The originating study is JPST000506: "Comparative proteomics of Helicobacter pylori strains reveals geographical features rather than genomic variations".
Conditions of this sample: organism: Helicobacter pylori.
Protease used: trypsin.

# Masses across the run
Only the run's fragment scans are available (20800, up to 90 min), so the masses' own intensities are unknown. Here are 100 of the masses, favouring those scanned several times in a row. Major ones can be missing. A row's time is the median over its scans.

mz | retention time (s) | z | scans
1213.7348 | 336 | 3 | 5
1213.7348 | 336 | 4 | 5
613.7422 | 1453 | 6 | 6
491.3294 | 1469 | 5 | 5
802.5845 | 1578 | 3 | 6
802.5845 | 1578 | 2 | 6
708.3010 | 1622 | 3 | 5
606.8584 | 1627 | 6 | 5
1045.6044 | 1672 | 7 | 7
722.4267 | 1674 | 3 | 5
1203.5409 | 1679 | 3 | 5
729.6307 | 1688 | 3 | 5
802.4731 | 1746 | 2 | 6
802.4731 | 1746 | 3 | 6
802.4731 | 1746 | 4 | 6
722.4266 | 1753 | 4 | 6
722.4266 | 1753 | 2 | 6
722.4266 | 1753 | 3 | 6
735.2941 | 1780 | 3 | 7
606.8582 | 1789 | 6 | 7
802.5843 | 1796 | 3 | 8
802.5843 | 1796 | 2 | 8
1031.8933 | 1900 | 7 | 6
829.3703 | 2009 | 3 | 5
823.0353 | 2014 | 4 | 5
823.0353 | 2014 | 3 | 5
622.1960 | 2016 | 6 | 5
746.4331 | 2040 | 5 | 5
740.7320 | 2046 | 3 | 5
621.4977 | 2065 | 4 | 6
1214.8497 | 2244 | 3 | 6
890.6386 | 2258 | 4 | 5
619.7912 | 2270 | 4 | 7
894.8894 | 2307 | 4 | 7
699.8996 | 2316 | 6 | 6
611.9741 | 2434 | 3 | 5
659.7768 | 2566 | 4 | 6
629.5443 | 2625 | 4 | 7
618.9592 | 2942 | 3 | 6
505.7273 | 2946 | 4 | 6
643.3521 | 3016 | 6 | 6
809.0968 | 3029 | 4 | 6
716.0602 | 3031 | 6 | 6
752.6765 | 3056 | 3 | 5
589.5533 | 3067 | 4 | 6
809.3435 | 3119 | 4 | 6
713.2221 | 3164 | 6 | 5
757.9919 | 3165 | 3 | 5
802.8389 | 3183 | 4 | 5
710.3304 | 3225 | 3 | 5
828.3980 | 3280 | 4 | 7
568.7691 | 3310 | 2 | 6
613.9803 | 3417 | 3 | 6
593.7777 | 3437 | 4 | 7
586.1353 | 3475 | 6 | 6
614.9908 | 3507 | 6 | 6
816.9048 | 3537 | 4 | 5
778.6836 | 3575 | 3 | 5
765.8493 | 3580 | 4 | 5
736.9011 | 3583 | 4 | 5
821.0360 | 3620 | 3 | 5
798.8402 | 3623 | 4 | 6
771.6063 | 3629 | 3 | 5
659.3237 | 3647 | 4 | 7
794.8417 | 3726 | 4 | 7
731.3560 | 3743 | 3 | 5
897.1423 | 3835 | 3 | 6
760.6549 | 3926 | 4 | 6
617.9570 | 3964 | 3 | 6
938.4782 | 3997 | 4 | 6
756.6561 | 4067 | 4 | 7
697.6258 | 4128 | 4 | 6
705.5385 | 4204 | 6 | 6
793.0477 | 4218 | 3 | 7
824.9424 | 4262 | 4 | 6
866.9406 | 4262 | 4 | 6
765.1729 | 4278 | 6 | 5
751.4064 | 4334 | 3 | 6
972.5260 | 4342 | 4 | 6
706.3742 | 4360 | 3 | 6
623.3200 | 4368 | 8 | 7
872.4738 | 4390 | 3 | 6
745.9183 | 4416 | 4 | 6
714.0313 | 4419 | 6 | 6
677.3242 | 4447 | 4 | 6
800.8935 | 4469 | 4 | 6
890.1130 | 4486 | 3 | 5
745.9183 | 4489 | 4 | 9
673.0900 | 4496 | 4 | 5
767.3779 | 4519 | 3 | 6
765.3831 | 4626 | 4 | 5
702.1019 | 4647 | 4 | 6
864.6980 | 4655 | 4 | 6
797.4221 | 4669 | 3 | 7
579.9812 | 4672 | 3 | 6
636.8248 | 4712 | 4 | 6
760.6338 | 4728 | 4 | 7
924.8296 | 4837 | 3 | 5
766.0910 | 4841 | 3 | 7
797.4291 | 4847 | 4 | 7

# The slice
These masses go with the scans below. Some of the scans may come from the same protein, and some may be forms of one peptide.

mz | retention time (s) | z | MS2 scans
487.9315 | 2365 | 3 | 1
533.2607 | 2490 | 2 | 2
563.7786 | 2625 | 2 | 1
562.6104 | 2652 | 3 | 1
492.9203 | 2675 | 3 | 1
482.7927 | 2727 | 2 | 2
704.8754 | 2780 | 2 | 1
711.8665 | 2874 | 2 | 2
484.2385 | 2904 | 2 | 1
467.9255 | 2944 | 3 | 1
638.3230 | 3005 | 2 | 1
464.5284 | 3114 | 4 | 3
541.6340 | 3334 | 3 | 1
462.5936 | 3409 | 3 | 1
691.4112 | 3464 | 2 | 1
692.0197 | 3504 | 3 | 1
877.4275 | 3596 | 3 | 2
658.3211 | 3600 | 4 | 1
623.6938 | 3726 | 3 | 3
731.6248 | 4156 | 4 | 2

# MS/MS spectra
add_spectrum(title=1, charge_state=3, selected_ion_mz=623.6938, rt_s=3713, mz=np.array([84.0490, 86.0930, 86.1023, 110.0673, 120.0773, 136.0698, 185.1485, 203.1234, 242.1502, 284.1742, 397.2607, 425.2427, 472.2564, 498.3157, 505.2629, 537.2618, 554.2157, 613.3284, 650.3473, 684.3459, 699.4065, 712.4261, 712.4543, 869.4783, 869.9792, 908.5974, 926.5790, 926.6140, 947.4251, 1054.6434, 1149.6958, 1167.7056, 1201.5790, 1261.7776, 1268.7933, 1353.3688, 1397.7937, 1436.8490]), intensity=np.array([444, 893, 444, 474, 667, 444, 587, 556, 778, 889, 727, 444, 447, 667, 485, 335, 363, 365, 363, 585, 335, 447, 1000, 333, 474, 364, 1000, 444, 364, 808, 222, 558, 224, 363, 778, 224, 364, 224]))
Peptide call: LQMVETLQTITLTIHK 99%
Source protein: Large ribosomal subunit protein bL9 (rplI, A0ABD7CBI0)
Assignments:
- y2, 284.17
- y3, 397.26
- y6, 712.43
- y8, 926.58
- y9, 1054.64
- y10, 1167.71
- y12, 1397.79
- y12^2, 699.41
- b2, 242.15
- b4, 472.26
- y10-H2O, 1149.70
- y15-H2O^2, 869.48
- y15-NH3^2, 869.98
- b6-H2O, 684.35

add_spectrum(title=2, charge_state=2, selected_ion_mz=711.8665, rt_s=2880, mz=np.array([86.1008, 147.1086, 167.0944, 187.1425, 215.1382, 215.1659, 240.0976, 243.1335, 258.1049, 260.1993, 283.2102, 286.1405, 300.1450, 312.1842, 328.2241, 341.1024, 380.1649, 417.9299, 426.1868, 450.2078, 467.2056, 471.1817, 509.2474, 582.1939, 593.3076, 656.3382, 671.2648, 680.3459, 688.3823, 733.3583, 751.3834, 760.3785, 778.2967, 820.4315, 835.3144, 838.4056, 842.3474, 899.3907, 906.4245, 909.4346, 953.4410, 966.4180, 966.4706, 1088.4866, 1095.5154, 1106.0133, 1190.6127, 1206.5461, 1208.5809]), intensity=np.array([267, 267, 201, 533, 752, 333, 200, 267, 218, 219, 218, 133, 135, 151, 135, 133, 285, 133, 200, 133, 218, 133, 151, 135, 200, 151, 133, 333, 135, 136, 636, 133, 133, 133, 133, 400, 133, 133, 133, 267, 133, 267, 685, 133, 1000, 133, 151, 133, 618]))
Peptide call: TLLEGASASMDSLK 99%
Source protein: Polyisoprenoid-binding protein (CV728_05855, A0A518YG59)
Assignments:
- y2, 260.20
- y5, 593.31
- y6, 680.35
- y7, 751.38
- y8, 838.41
- y9, 909.43
- y10, 966.47
- y11, 1095.52
- y12, 1208.58
- b2, 215.14
- b3, 328.22
- y7-H2O, 733.36
- a2, 187.14

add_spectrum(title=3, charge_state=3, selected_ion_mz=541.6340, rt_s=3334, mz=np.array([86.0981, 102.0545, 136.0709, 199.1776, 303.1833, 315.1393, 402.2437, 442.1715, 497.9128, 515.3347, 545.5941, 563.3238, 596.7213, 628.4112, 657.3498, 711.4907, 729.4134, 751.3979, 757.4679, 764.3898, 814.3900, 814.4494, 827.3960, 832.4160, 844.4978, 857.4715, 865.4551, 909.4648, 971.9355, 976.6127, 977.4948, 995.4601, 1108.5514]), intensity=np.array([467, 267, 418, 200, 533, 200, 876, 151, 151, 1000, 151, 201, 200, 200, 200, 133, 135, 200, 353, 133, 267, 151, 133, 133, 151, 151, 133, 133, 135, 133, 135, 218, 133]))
Peptide call: SSSQLLYSEIIVAGR 90%
Source protein: Urease H (ureH, Q9S0Q0)
Assignments:
- y3, 303.18
- y4, 402.24
- y5, 515.33
- y6, 628.41
- y7, 757.47
- y8, 844.50
- b9, 995.46
- b10, 1108.55
- imm. L/I, 86.10
- imm. E, 102.05

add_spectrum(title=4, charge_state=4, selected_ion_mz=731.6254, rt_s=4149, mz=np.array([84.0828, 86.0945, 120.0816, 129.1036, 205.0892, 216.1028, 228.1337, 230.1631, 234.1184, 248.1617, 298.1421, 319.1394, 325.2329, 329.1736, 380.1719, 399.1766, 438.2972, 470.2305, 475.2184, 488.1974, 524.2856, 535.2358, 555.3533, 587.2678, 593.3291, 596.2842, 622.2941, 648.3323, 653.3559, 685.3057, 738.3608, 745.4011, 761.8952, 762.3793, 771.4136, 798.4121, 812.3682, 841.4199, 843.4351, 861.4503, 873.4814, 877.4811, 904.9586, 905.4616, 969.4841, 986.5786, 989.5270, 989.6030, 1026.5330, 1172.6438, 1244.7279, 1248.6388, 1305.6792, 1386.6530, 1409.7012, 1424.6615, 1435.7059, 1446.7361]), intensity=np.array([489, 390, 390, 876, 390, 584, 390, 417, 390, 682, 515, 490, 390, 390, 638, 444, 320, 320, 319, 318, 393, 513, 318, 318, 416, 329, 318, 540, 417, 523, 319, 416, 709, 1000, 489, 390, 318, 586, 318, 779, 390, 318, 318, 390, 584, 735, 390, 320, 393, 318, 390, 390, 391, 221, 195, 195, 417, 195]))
Peptide call: SQDSLKTLLEGASASMDSLKVNLGDDTK 90%
Source protein: Polyisoprenoid-binding protein (CV728_05855, A0A518YG59)
Assignments:
- y2, 248.16
- y5, 535.24
- y6, 648.33
- y9, 989.53
- y13, 1435.71
- y23^3, 798.41
- b8, 873.48
- y1-H2O, 129.10
- y8-H2O, 843.44
- y27-H2O^2, 1409.70
- imm. L/I, 86.09

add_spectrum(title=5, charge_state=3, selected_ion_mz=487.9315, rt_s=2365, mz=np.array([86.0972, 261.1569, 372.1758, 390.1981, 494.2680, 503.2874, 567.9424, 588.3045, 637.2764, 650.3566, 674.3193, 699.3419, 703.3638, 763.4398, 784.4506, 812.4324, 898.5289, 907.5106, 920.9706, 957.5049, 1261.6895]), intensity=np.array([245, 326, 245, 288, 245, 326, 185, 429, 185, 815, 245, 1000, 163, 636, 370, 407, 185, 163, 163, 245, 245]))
Peptide call: ERVEGQLFLENK 90%
Source protein: Trigger factor (tig, P56420)
Assignments:
- y2, 261.16
- y3, 390.20
- y4, 503.29
- y5, 650.36
- y6, 763.44
- b6, 699.34
- b7, 812.43
- imm. L/I, 86.10

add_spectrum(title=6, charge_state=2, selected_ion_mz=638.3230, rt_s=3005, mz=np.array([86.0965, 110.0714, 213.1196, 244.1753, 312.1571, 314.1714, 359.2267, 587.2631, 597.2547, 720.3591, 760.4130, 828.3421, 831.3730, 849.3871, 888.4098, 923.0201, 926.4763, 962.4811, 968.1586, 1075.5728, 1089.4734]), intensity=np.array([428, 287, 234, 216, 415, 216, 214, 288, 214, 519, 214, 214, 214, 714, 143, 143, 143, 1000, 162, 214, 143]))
Peptide call: EALLESLEDEK 90%
Source protein: Delta-aminolevulinic acid dehydratase (hemB, Q9ZMR8)
Assignments:
- y7, 849.39
- y8, 962.48
- y9, 1075.57
- b3, 314.17
- y7-H2O, 831.37
- imm. L/I, 86.10

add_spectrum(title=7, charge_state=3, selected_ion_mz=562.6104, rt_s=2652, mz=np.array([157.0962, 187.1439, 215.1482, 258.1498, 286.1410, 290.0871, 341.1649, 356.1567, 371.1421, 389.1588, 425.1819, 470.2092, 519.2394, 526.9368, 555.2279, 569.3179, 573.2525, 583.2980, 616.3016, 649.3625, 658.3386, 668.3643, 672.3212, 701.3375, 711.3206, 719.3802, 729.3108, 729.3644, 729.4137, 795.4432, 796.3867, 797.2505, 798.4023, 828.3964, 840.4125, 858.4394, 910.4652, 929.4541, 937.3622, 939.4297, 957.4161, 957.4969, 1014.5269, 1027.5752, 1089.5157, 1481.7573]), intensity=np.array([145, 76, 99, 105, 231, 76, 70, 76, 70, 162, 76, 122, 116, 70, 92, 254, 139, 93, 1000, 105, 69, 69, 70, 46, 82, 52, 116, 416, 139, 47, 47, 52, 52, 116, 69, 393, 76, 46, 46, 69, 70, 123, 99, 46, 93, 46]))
Peptide call: EC[+57.0215]VPSVGVEIPNEEK 90%
Source protein: a variant or close relative of Trigger factor (tig, P56420)
Assignments:
- y4, 519.24
- y5, 616.30
- y6, 729.36
- y8, 957.50
- y9, 1014.53
- b7, 729.31
- b8, 828.40
- b9, 957.42
- y2-H2O, 258.15
- y7-H2O, 840.41
- b3-H2O, 371.14
- b5-H2O, 555.23
- b7-H2O, 711.32
- b9-H2O, 939.43
- internal VG, 157.10
- internal GVE, 286.14

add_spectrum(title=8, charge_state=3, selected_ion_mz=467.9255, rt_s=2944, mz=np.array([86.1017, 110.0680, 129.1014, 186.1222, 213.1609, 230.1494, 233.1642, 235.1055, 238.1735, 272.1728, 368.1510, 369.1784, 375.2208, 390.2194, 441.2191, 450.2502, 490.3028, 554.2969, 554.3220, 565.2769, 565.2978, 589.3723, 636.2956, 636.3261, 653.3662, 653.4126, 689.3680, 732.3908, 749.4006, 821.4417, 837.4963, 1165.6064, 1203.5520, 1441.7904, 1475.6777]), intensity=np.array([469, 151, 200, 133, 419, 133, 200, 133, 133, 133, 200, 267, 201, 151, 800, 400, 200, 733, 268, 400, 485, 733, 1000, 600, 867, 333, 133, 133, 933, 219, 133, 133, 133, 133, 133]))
Peptide call: HLQADAIVLFM[+15.9949]K 90%
Source protein: DNA protection during starvation protein (dps, P43313)
Assignments:
- y3, 441.22
- y5, 653.37
- y7, 837.50
- b4, 450.25
- b5, 565.28
- b7, 749.40
- y1-H2O, 129.10
- y2-CH4SO, 230.15
- y4-CH4SO, 490.30
- y5-CH4SO, 589.37
- y6-NH3^2, 375.22

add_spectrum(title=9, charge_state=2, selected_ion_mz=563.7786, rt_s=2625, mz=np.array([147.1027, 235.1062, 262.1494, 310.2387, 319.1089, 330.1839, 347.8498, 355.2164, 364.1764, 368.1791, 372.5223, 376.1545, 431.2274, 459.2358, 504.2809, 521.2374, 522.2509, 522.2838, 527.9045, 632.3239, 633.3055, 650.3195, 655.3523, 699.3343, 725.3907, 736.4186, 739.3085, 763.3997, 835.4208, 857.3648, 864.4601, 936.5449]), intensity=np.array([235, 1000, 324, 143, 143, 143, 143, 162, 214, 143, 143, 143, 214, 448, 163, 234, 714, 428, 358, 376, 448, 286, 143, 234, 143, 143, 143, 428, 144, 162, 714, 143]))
Peptide call: DFTLQPYDK 98%
Source protein: Putative L-lactate dehydrogenase subunit YkgG (BCM300_00142, A0A238GTJ9)
Assignments:
- y4, 522.25
- y5, 650.32
- y6, 763.40
- y7, 864.46
- a2, 235.11

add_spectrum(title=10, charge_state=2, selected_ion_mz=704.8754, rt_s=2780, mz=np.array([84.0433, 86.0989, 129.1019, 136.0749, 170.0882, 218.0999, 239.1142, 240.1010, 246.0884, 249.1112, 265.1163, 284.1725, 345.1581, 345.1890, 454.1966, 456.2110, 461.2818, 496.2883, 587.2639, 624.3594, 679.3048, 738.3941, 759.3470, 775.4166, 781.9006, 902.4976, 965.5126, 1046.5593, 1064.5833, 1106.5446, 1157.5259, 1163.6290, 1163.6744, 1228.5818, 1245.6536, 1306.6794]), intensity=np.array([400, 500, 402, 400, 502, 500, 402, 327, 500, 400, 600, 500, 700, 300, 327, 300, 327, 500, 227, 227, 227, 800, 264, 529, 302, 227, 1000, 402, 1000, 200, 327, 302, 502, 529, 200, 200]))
Peptide call: NMVVNINQTFTK 90%
Source protein: SabA N-terminal extracellular adhesion domain-containing protein (C2R92_05780, A0A2T6SRE5)
Assignments:
- y8, 965.51
- y9, 1064.58
- y10, 1163.63
- b2, 246.09
- b3, 345.16
- y1-H2O, 129.10
- y9-H2O, 1046.56
- a2, 218.10
- imm. Q-NH3, 84.04
- imm. L/I, 86.10

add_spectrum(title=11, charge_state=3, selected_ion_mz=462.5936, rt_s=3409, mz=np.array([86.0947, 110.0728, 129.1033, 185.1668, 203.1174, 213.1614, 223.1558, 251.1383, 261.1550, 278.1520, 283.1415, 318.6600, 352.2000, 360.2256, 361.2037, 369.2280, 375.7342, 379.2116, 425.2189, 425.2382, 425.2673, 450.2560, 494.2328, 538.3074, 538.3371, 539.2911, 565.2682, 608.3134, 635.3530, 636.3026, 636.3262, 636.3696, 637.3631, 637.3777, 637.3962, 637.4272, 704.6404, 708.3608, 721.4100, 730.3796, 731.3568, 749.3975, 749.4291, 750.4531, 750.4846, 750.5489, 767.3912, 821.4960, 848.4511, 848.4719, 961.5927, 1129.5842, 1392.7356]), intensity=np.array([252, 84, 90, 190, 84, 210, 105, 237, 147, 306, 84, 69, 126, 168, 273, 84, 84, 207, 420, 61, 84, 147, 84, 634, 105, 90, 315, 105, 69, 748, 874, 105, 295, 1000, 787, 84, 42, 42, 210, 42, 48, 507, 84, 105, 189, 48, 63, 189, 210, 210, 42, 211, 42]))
Relative to scan 8, this peptide measures about 16.00 Da lighter. The peaks in common include that scan's b5 and b7. Moved by the same mass: that scan's y3 to 425.22, y5 to 637.38, y7 to 821.50.
Peptide call: HLQADAIVLFMK 99%
Source protein: DNA protection during starvation protein (dps, P43313)
Assignments:
- y2, 278.15
- y3, 425.22
- y4, 538.31
- y5, 637.38
- y6, 750.45
- y6^2, 375.73
- y7, 821.50
- b3, 379.21
- b5, 565.27
- b5^2, 283.14
- b6, 636.30
- b6^2, 318.66
- b7, 749.40
- b8, 848.47
- y1-H2O, 129.10
- b3-H2O, 361.20
- a2, 223.16
- a6, 608.31
- internal IV-CO, 185.17
- internal IV, 213.16
- imm. L/I, 86.09
- imm. H, 110.07

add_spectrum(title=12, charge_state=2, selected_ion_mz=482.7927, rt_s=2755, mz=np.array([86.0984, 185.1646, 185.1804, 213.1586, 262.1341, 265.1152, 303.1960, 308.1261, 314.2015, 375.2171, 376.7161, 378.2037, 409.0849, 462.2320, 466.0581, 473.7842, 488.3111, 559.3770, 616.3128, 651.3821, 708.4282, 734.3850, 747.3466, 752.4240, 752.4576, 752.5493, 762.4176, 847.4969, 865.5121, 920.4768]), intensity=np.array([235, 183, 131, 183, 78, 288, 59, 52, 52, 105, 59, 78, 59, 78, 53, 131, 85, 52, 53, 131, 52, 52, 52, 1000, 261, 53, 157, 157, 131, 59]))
Peptide call: VLTYLLDK 99%
Source protein: a variant or close relative of Trigger factor (tig, P56420)
Assignments:
- y3, 375.22
- y4, 488.31
- y5, 651.38
- y6, 752.42
- y6^2, 376.72
- y7, 865.51
- b2, 213.16
- b3, 314.20
- y7-H2O, 847.50
- a2, 185.16
- p-H2O^2, 473.78
- internal LTY, 378.20
- imm. L/I, 86.10

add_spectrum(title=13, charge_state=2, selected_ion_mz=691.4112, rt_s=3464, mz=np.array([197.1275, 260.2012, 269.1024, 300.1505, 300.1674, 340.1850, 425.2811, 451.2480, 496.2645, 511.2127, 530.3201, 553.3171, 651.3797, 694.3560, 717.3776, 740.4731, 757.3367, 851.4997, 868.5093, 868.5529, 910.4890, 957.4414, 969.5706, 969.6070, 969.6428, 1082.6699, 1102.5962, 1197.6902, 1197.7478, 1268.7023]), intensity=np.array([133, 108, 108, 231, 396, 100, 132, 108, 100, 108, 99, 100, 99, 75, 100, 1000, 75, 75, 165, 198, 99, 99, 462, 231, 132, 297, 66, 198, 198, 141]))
Peptide call: IADLTQPLEIIR 99%
Source protein: Hydrogenase 2 large subunit (B0X56_04455, A0ABD6QX52)
Assignments:
- y4, 530.32
- y6, 740.47
- y7, 868.51
- y8, 969.57
- y9, 1082.67
- y10, 1197.69
- y11, 1268.70
- b3, 300.15
- y7-NH3, 851.50
- b5-H2O, 496.26
- internal PLE, 340.19

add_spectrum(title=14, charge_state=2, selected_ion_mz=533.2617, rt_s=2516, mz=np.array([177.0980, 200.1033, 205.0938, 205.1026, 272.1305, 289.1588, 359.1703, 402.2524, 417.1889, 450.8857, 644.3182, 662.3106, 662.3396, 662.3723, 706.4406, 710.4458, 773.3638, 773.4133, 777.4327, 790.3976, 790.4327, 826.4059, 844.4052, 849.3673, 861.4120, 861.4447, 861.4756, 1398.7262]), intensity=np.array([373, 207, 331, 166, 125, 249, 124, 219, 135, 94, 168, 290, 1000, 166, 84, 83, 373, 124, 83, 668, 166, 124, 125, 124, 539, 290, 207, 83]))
Peptide call: GFAQEMLNR 99%
Source protein: a variant or close relative of SabA N-terminal extracellular adhesion domain-containing protein (C2R92_05780, A0A2T6SRE5)
Assignments:
- y2, 289.16
- y3, 402.25
- y5, 662.34
- y6, 790.40
- y7, 861.41
- b2, 205.09
- y2-NH3, 272.13
- y5-H2O, 644.32
- y6-NH3, 773.36
- y7-NH3, 844.41
- internal AQ, 200.10

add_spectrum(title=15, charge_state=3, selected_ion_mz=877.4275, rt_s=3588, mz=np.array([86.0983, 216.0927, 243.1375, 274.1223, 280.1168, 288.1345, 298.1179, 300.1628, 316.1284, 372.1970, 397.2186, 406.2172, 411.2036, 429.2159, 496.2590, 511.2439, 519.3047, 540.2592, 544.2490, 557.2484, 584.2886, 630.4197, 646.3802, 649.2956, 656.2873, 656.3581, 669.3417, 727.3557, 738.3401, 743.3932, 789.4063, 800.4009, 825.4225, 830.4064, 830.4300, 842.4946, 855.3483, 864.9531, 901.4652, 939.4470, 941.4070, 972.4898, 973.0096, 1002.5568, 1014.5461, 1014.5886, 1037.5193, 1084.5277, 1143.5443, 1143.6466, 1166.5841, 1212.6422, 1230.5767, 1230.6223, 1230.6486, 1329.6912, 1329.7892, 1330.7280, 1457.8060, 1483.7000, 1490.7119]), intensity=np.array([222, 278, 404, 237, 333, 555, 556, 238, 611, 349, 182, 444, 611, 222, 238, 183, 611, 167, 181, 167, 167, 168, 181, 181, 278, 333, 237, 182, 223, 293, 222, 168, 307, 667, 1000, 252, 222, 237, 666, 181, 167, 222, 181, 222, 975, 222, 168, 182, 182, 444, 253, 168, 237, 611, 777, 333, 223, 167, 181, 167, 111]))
Peptide call: EWIEESQGVDGAVSEIASSHLC[+57.0215]VK 99%
Source protein: Urease H (ureH, Q9S0Q0)
Assignments:
- y3, 406.22
- y4, 519.30
- y5, 656.36
- y6, 743.39
- y6^2, 372.20
- y7, 830.43
- y8, 901.47
- y9, 1014.55
- y11, 1230.62
- y12, 1329.69
- y17^2, 864.95
- y19^2, 972.49
- b2, 316.13
- b3, 429.22
- b2-H2O, 298.12
- b3-H2O, 411.20
- b4-H2O, 540.26
- b8-H2O, 941.41
- a2, 288.13
- internal IE, 243.14
- internal LC[+57.0215], 274.12
- imm. L/I, 86.10

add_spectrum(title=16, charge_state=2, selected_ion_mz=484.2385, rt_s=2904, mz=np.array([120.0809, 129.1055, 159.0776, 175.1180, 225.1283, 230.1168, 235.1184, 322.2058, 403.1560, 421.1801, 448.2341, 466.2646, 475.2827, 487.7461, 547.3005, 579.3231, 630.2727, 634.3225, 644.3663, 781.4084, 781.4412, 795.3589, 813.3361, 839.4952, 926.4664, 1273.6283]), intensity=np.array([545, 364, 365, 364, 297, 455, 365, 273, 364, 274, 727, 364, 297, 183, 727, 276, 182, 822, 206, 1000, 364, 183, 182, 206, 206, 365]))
Peptide call: DAFSVWSR 99%
Source protein: NADH dehydrogenase (B0X69_08510, A0A4Y4WQZ7)
Assignments:
- y1, 175.12
- y3, 448.23
- y4, 547.30
- y5, 634.32
- y6, 781.41
- b4, 421.18
- b4-H2O, 403.16
- a2, 159.08
- imm. F, 120.08

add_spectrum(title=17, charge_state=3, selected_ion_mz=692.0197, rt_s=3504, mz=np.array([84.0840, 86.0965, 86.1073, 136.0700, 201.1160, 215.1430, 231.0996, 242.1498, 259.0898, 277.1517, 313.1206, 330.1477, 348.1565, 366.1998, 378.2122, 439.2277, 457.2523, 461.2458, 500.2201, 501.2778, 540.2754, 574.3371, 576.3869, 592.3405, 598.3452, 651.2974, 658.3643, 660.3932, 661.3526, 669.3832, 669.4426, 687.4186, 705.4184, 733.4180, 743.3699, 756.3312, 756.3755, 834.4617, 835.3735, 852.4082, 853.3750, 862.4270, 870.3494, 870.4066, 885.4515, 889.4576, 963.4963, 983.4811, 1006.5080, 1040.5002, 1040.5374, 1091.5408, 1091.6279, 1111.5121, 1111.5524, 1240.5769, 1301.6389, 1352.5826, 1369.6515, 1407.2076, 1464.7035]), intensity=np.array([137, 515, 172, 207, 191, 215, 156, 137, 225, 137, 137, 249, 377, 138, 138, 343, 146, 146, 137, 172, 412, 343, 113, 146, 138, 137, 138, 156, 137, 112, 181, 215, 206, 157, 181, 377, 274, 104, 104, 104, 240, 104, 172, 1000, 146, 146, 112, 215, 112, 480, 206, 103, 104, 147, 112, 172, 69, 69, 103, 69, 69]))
Peptide call: TTYLLLEEAGINSETYEK 90%
Source protein: a variant or close relative of NADH dehydrogenase (B0X69_08510, A0A4Y4WQZ7)
Assignments:
- y4, 540.28
- y6, 756.33
- y8, 983.48
- y9, 1040.50
- y10, 1111.51
- y11, 1240.58
- b5, 592.34
- b6, 705.42
- b7, 834.46
- b8, 963.50
- b10, 1091.54
- y5-H2O, 651.30
- y12-NH3, 1352.58
- y13-H2O, 1464.70
- b3-H2O, 348.16
- b4-H2O, 461.25
- b6-H2O, 687.42
- b12-NH3, 1301.64
- internal AGI, 242.15
- imm. L/I, 86.10

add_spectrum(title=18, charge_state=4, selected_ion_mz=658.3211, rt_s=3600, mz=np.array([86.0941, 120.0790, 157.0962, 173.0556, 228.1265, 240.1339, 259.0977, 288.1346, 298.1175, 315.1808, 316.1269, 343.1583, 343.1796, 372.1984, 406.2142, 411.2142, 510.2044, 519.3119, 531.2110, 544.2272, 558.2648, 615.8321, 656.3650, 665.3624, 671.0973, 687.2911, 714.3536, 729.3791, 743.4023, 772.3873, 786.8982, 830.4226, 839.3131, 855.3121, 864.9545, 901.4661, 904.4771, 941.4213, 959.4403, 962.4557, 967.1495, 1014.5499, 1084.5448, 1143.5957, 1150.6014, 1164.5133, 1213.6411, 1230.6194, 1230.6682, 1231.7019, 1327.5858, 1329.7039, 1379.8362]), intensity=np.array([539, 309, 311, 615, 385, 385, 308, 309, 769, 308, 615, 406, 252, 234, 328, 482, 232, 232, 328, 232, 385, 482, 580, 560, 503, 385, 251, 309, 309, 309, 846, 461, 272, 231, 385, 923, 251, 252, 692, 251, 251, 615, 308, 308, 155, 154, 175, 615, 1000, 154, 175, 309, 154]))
Same neutral mass as scan 15, at another charge and at about the same time. Recurring here: that scan's y6, y6^2, y7, y8, y9, y11, y12 and y17^2.
Peptide call: EWIEESQGVDGAVSEIASSHLC[+57.0215]VK 99%
Source protein: Urease H (ureH, Q9S0Q0)
Assignments:
- y3, 406.21
- y5, 656.37
- y6, 743.40
- y6^2, 372.20
- y7, 830.42
- y8, 901.47
- y9, 1014.55
- y10, 1143.60
- y11, 1230.62
- y12, 1329.70
- y12^2, 665.36
- y14^2, 729.38
- y15^2, 786.90
- y17^2, 864.95
- y22^3, 772.39
- b2, 316.13
- b4, 558.26
- b5, 687.29
- b2-H2O, 298.12
- b3-H2O, 411.21
- b8-H2O, 941.42
- a2, 288.13
- internal DG, 173.06
- imm. L/I, 86.09

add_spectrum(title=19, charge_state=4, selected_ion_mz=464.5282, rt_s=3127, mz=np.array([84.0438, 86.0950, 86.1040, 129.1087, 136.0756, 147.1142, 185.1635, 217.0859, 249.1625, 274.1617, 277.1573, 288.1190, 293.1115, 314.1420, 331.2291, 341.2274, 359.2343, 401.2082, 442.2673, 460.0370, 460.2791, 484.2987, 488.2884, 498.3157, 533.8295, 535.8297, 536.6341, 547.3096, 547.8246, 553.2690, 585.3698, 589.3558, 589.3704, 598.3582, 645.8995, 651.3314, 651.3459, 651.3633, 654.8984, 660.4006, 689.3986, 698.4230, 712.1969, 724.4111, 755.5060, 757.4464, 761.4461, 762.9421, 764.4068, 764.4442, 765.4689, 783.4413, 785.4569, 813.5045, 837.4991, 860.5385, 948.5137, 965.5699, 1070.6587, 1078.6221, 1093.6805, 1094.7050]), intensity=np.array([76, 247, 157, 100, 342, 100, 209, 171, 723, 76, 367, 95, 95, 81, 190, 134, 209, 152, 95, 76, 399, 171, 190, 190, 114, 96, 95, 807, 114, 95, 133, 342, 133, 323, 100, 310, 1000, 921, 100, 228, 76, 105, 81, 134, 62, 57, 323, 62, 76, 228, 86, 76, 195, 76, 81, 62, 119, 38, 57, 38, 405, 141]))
Peptide call: IVQLGHHPLVTLSEAIK 45%; else IVQLGHHPLVTLSEALK 45%
Leucine and isoleucine cannot be told apart here.
Source protein: DNA protection during starvation protein (dps, P43313)
Assignments, assuming the first:
- y1, 147.11
- y3, 331.23
- y4, 460.28
- y5, 547.31
- y5^2, 274.16
- y6, 660.40
- y7, 761.45
- y10, 1070.66
- y10^2, 535.83
- b3, 341.23
- b7, 785.46
- b10^2, 547.82
- b11^2, 598.36
- b12^2, 654.90
- b13^2, 698.42
- b14^2, 762.94
- y4-H2O, 442.27
- b11-H2O^2, 589.36
- b12-H2O^2, 645.90
- b13-H2O^2, 689.40
- a2, 185.16
- internal SEA, 288.12
- internal LSEA, 401.21
- imm. E-H2O, 84.04
- imm. L/I, 86.10

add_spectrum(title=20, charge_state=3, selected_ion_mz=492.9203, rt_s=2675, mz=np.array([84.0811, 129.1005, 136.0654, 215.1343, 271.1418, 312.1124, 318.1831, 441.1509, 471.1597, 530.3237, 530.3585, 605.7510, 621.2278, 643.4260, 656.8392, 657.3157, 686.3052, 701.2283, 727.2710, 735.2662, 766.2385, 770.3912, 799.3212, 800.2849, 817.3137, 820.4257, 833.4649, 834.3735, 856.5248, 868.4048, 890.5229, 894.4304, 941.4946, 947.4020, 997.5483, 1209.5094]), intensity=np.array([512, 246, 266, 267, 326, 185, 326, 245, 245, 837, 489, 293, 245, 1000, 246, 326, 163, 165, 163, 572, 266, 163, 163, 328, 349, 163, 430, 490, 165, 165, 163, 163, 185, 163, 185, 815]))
Peptide call: DNNNYNVLIVGNK 90%
Source protein: Phosphoribosylamine--glycine ligase (purD, Q9ZK07)
Assignments:
- y3, 318.18
- y5, 530.32
- y6, 643.43
- y8, 856.52
- b5, 621.23
- b6, 735.27
- b7-NH3, 817.31
- internal VGN, 271.14
- imm. K-NH3, 84.08

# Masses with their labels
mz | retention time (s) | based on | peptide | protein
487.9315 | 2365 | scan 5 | ERVEGQLFLENK | tig
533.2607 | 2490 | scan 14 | GFAQEMLNR | a variant or close relative of SabA N-terminal extracellular adhesion domain-containing protein (A0A2T6SRE5)
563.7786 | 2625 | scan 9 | DFTLQPYDK | Putative L-lactate dehydrogenase subunit YkgG (A0A238GTJ9)
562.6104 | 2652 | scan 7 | EC[+57.0215]VPSVGVEIPNEEK | a variant or close relative of tig
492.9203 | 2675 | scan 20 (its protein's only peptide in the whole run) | DNNNYNVLIVGNK | purD (rests on one peptide)
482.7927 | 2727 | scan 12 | VLTYLLDK | a variant or close relative of tig
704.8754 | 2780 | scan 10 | NMVVNINQTFTK | SabA N-terminal extracellular adhesion domain-containing protein (A0A2T6SRE5)
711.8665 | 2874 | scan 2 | TLLEGASASMDSLK | Polyisoprenoid-binding protein (A0A518YG59)
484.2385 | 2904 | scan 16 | DAFSVWSR | NADH dehydrogenase (A0A4Y4WQZ7)
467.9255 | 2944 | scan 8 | HLQADAIVLFM[+15.9949]K | dps
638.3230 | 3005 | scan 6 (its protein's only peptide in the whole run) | EALLESLEDEK | hemB (rests on one peptide)
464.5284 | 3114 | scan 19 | IVQLGHHPLVTLSEAIK (I or L uncertain) | dps
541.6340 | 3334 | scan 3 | SSSQLLYSEIIVAGR | ureH
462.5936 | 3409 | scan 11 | HLQADAIVLFMK | dps
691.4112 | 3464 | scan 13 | IADLTQPLEIIR | Hydrogenase 2 large subunit (A0ABD6QX52)
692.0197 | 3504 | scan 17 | TTYLLLEEAGINSETYEK | a variant or close relative of NADH dehydrogenase (A0A4Y4WQZ7)
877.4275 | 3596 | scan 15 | EWIEESQGVDGAVSEIASSHLC[+57.0215]VK | ureH
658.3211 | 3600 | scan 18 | EWIEESQGVDGAVSEIASSHLC[+57.0215]VK | ureH
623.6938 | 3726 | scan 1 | LQMVETLQTITLTIHK | rplI
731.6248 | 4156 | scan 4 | SQDSLKTLLEGASASMDSLKVNLGDDTK | Polyisoprenoid-binding protein (A0A518YG59)

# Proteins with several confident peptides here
- Scans 2 and 4: 2 peptides of Polyisoprenoid-binding protein (CV728_05855, A0A518YG59). These scans cover residues 54-81 of its 184 residues.
- Scans 3, 15 and 18: 2 peptides of Urease H (ureH, Q9S0Q0). These scans cover residues 132-146 and 214-237 of its 265 residues.
- Scans 5, 7 and 12: 3 peptides of Trigger factor (tig, P56420) or of its close relatives.
- Scans 8, 11 and 19: 2 peptides of DNA protection during starvation protein (dps, P43313). These scans cover residues 9-20 and 58-74 of its 144 residues.
- Scans 10 and 14: 2 peptides of SabA N-terminal extracellular adhesion domain-containing protein (C2R92_05780, A0A2T6SRE5) or of its close relatives.
- Scans 16 and 17: 2 peptides of NADH dehydrogenase (B0X69_08510, A0A4Y4WQZ7) or of its close relatives.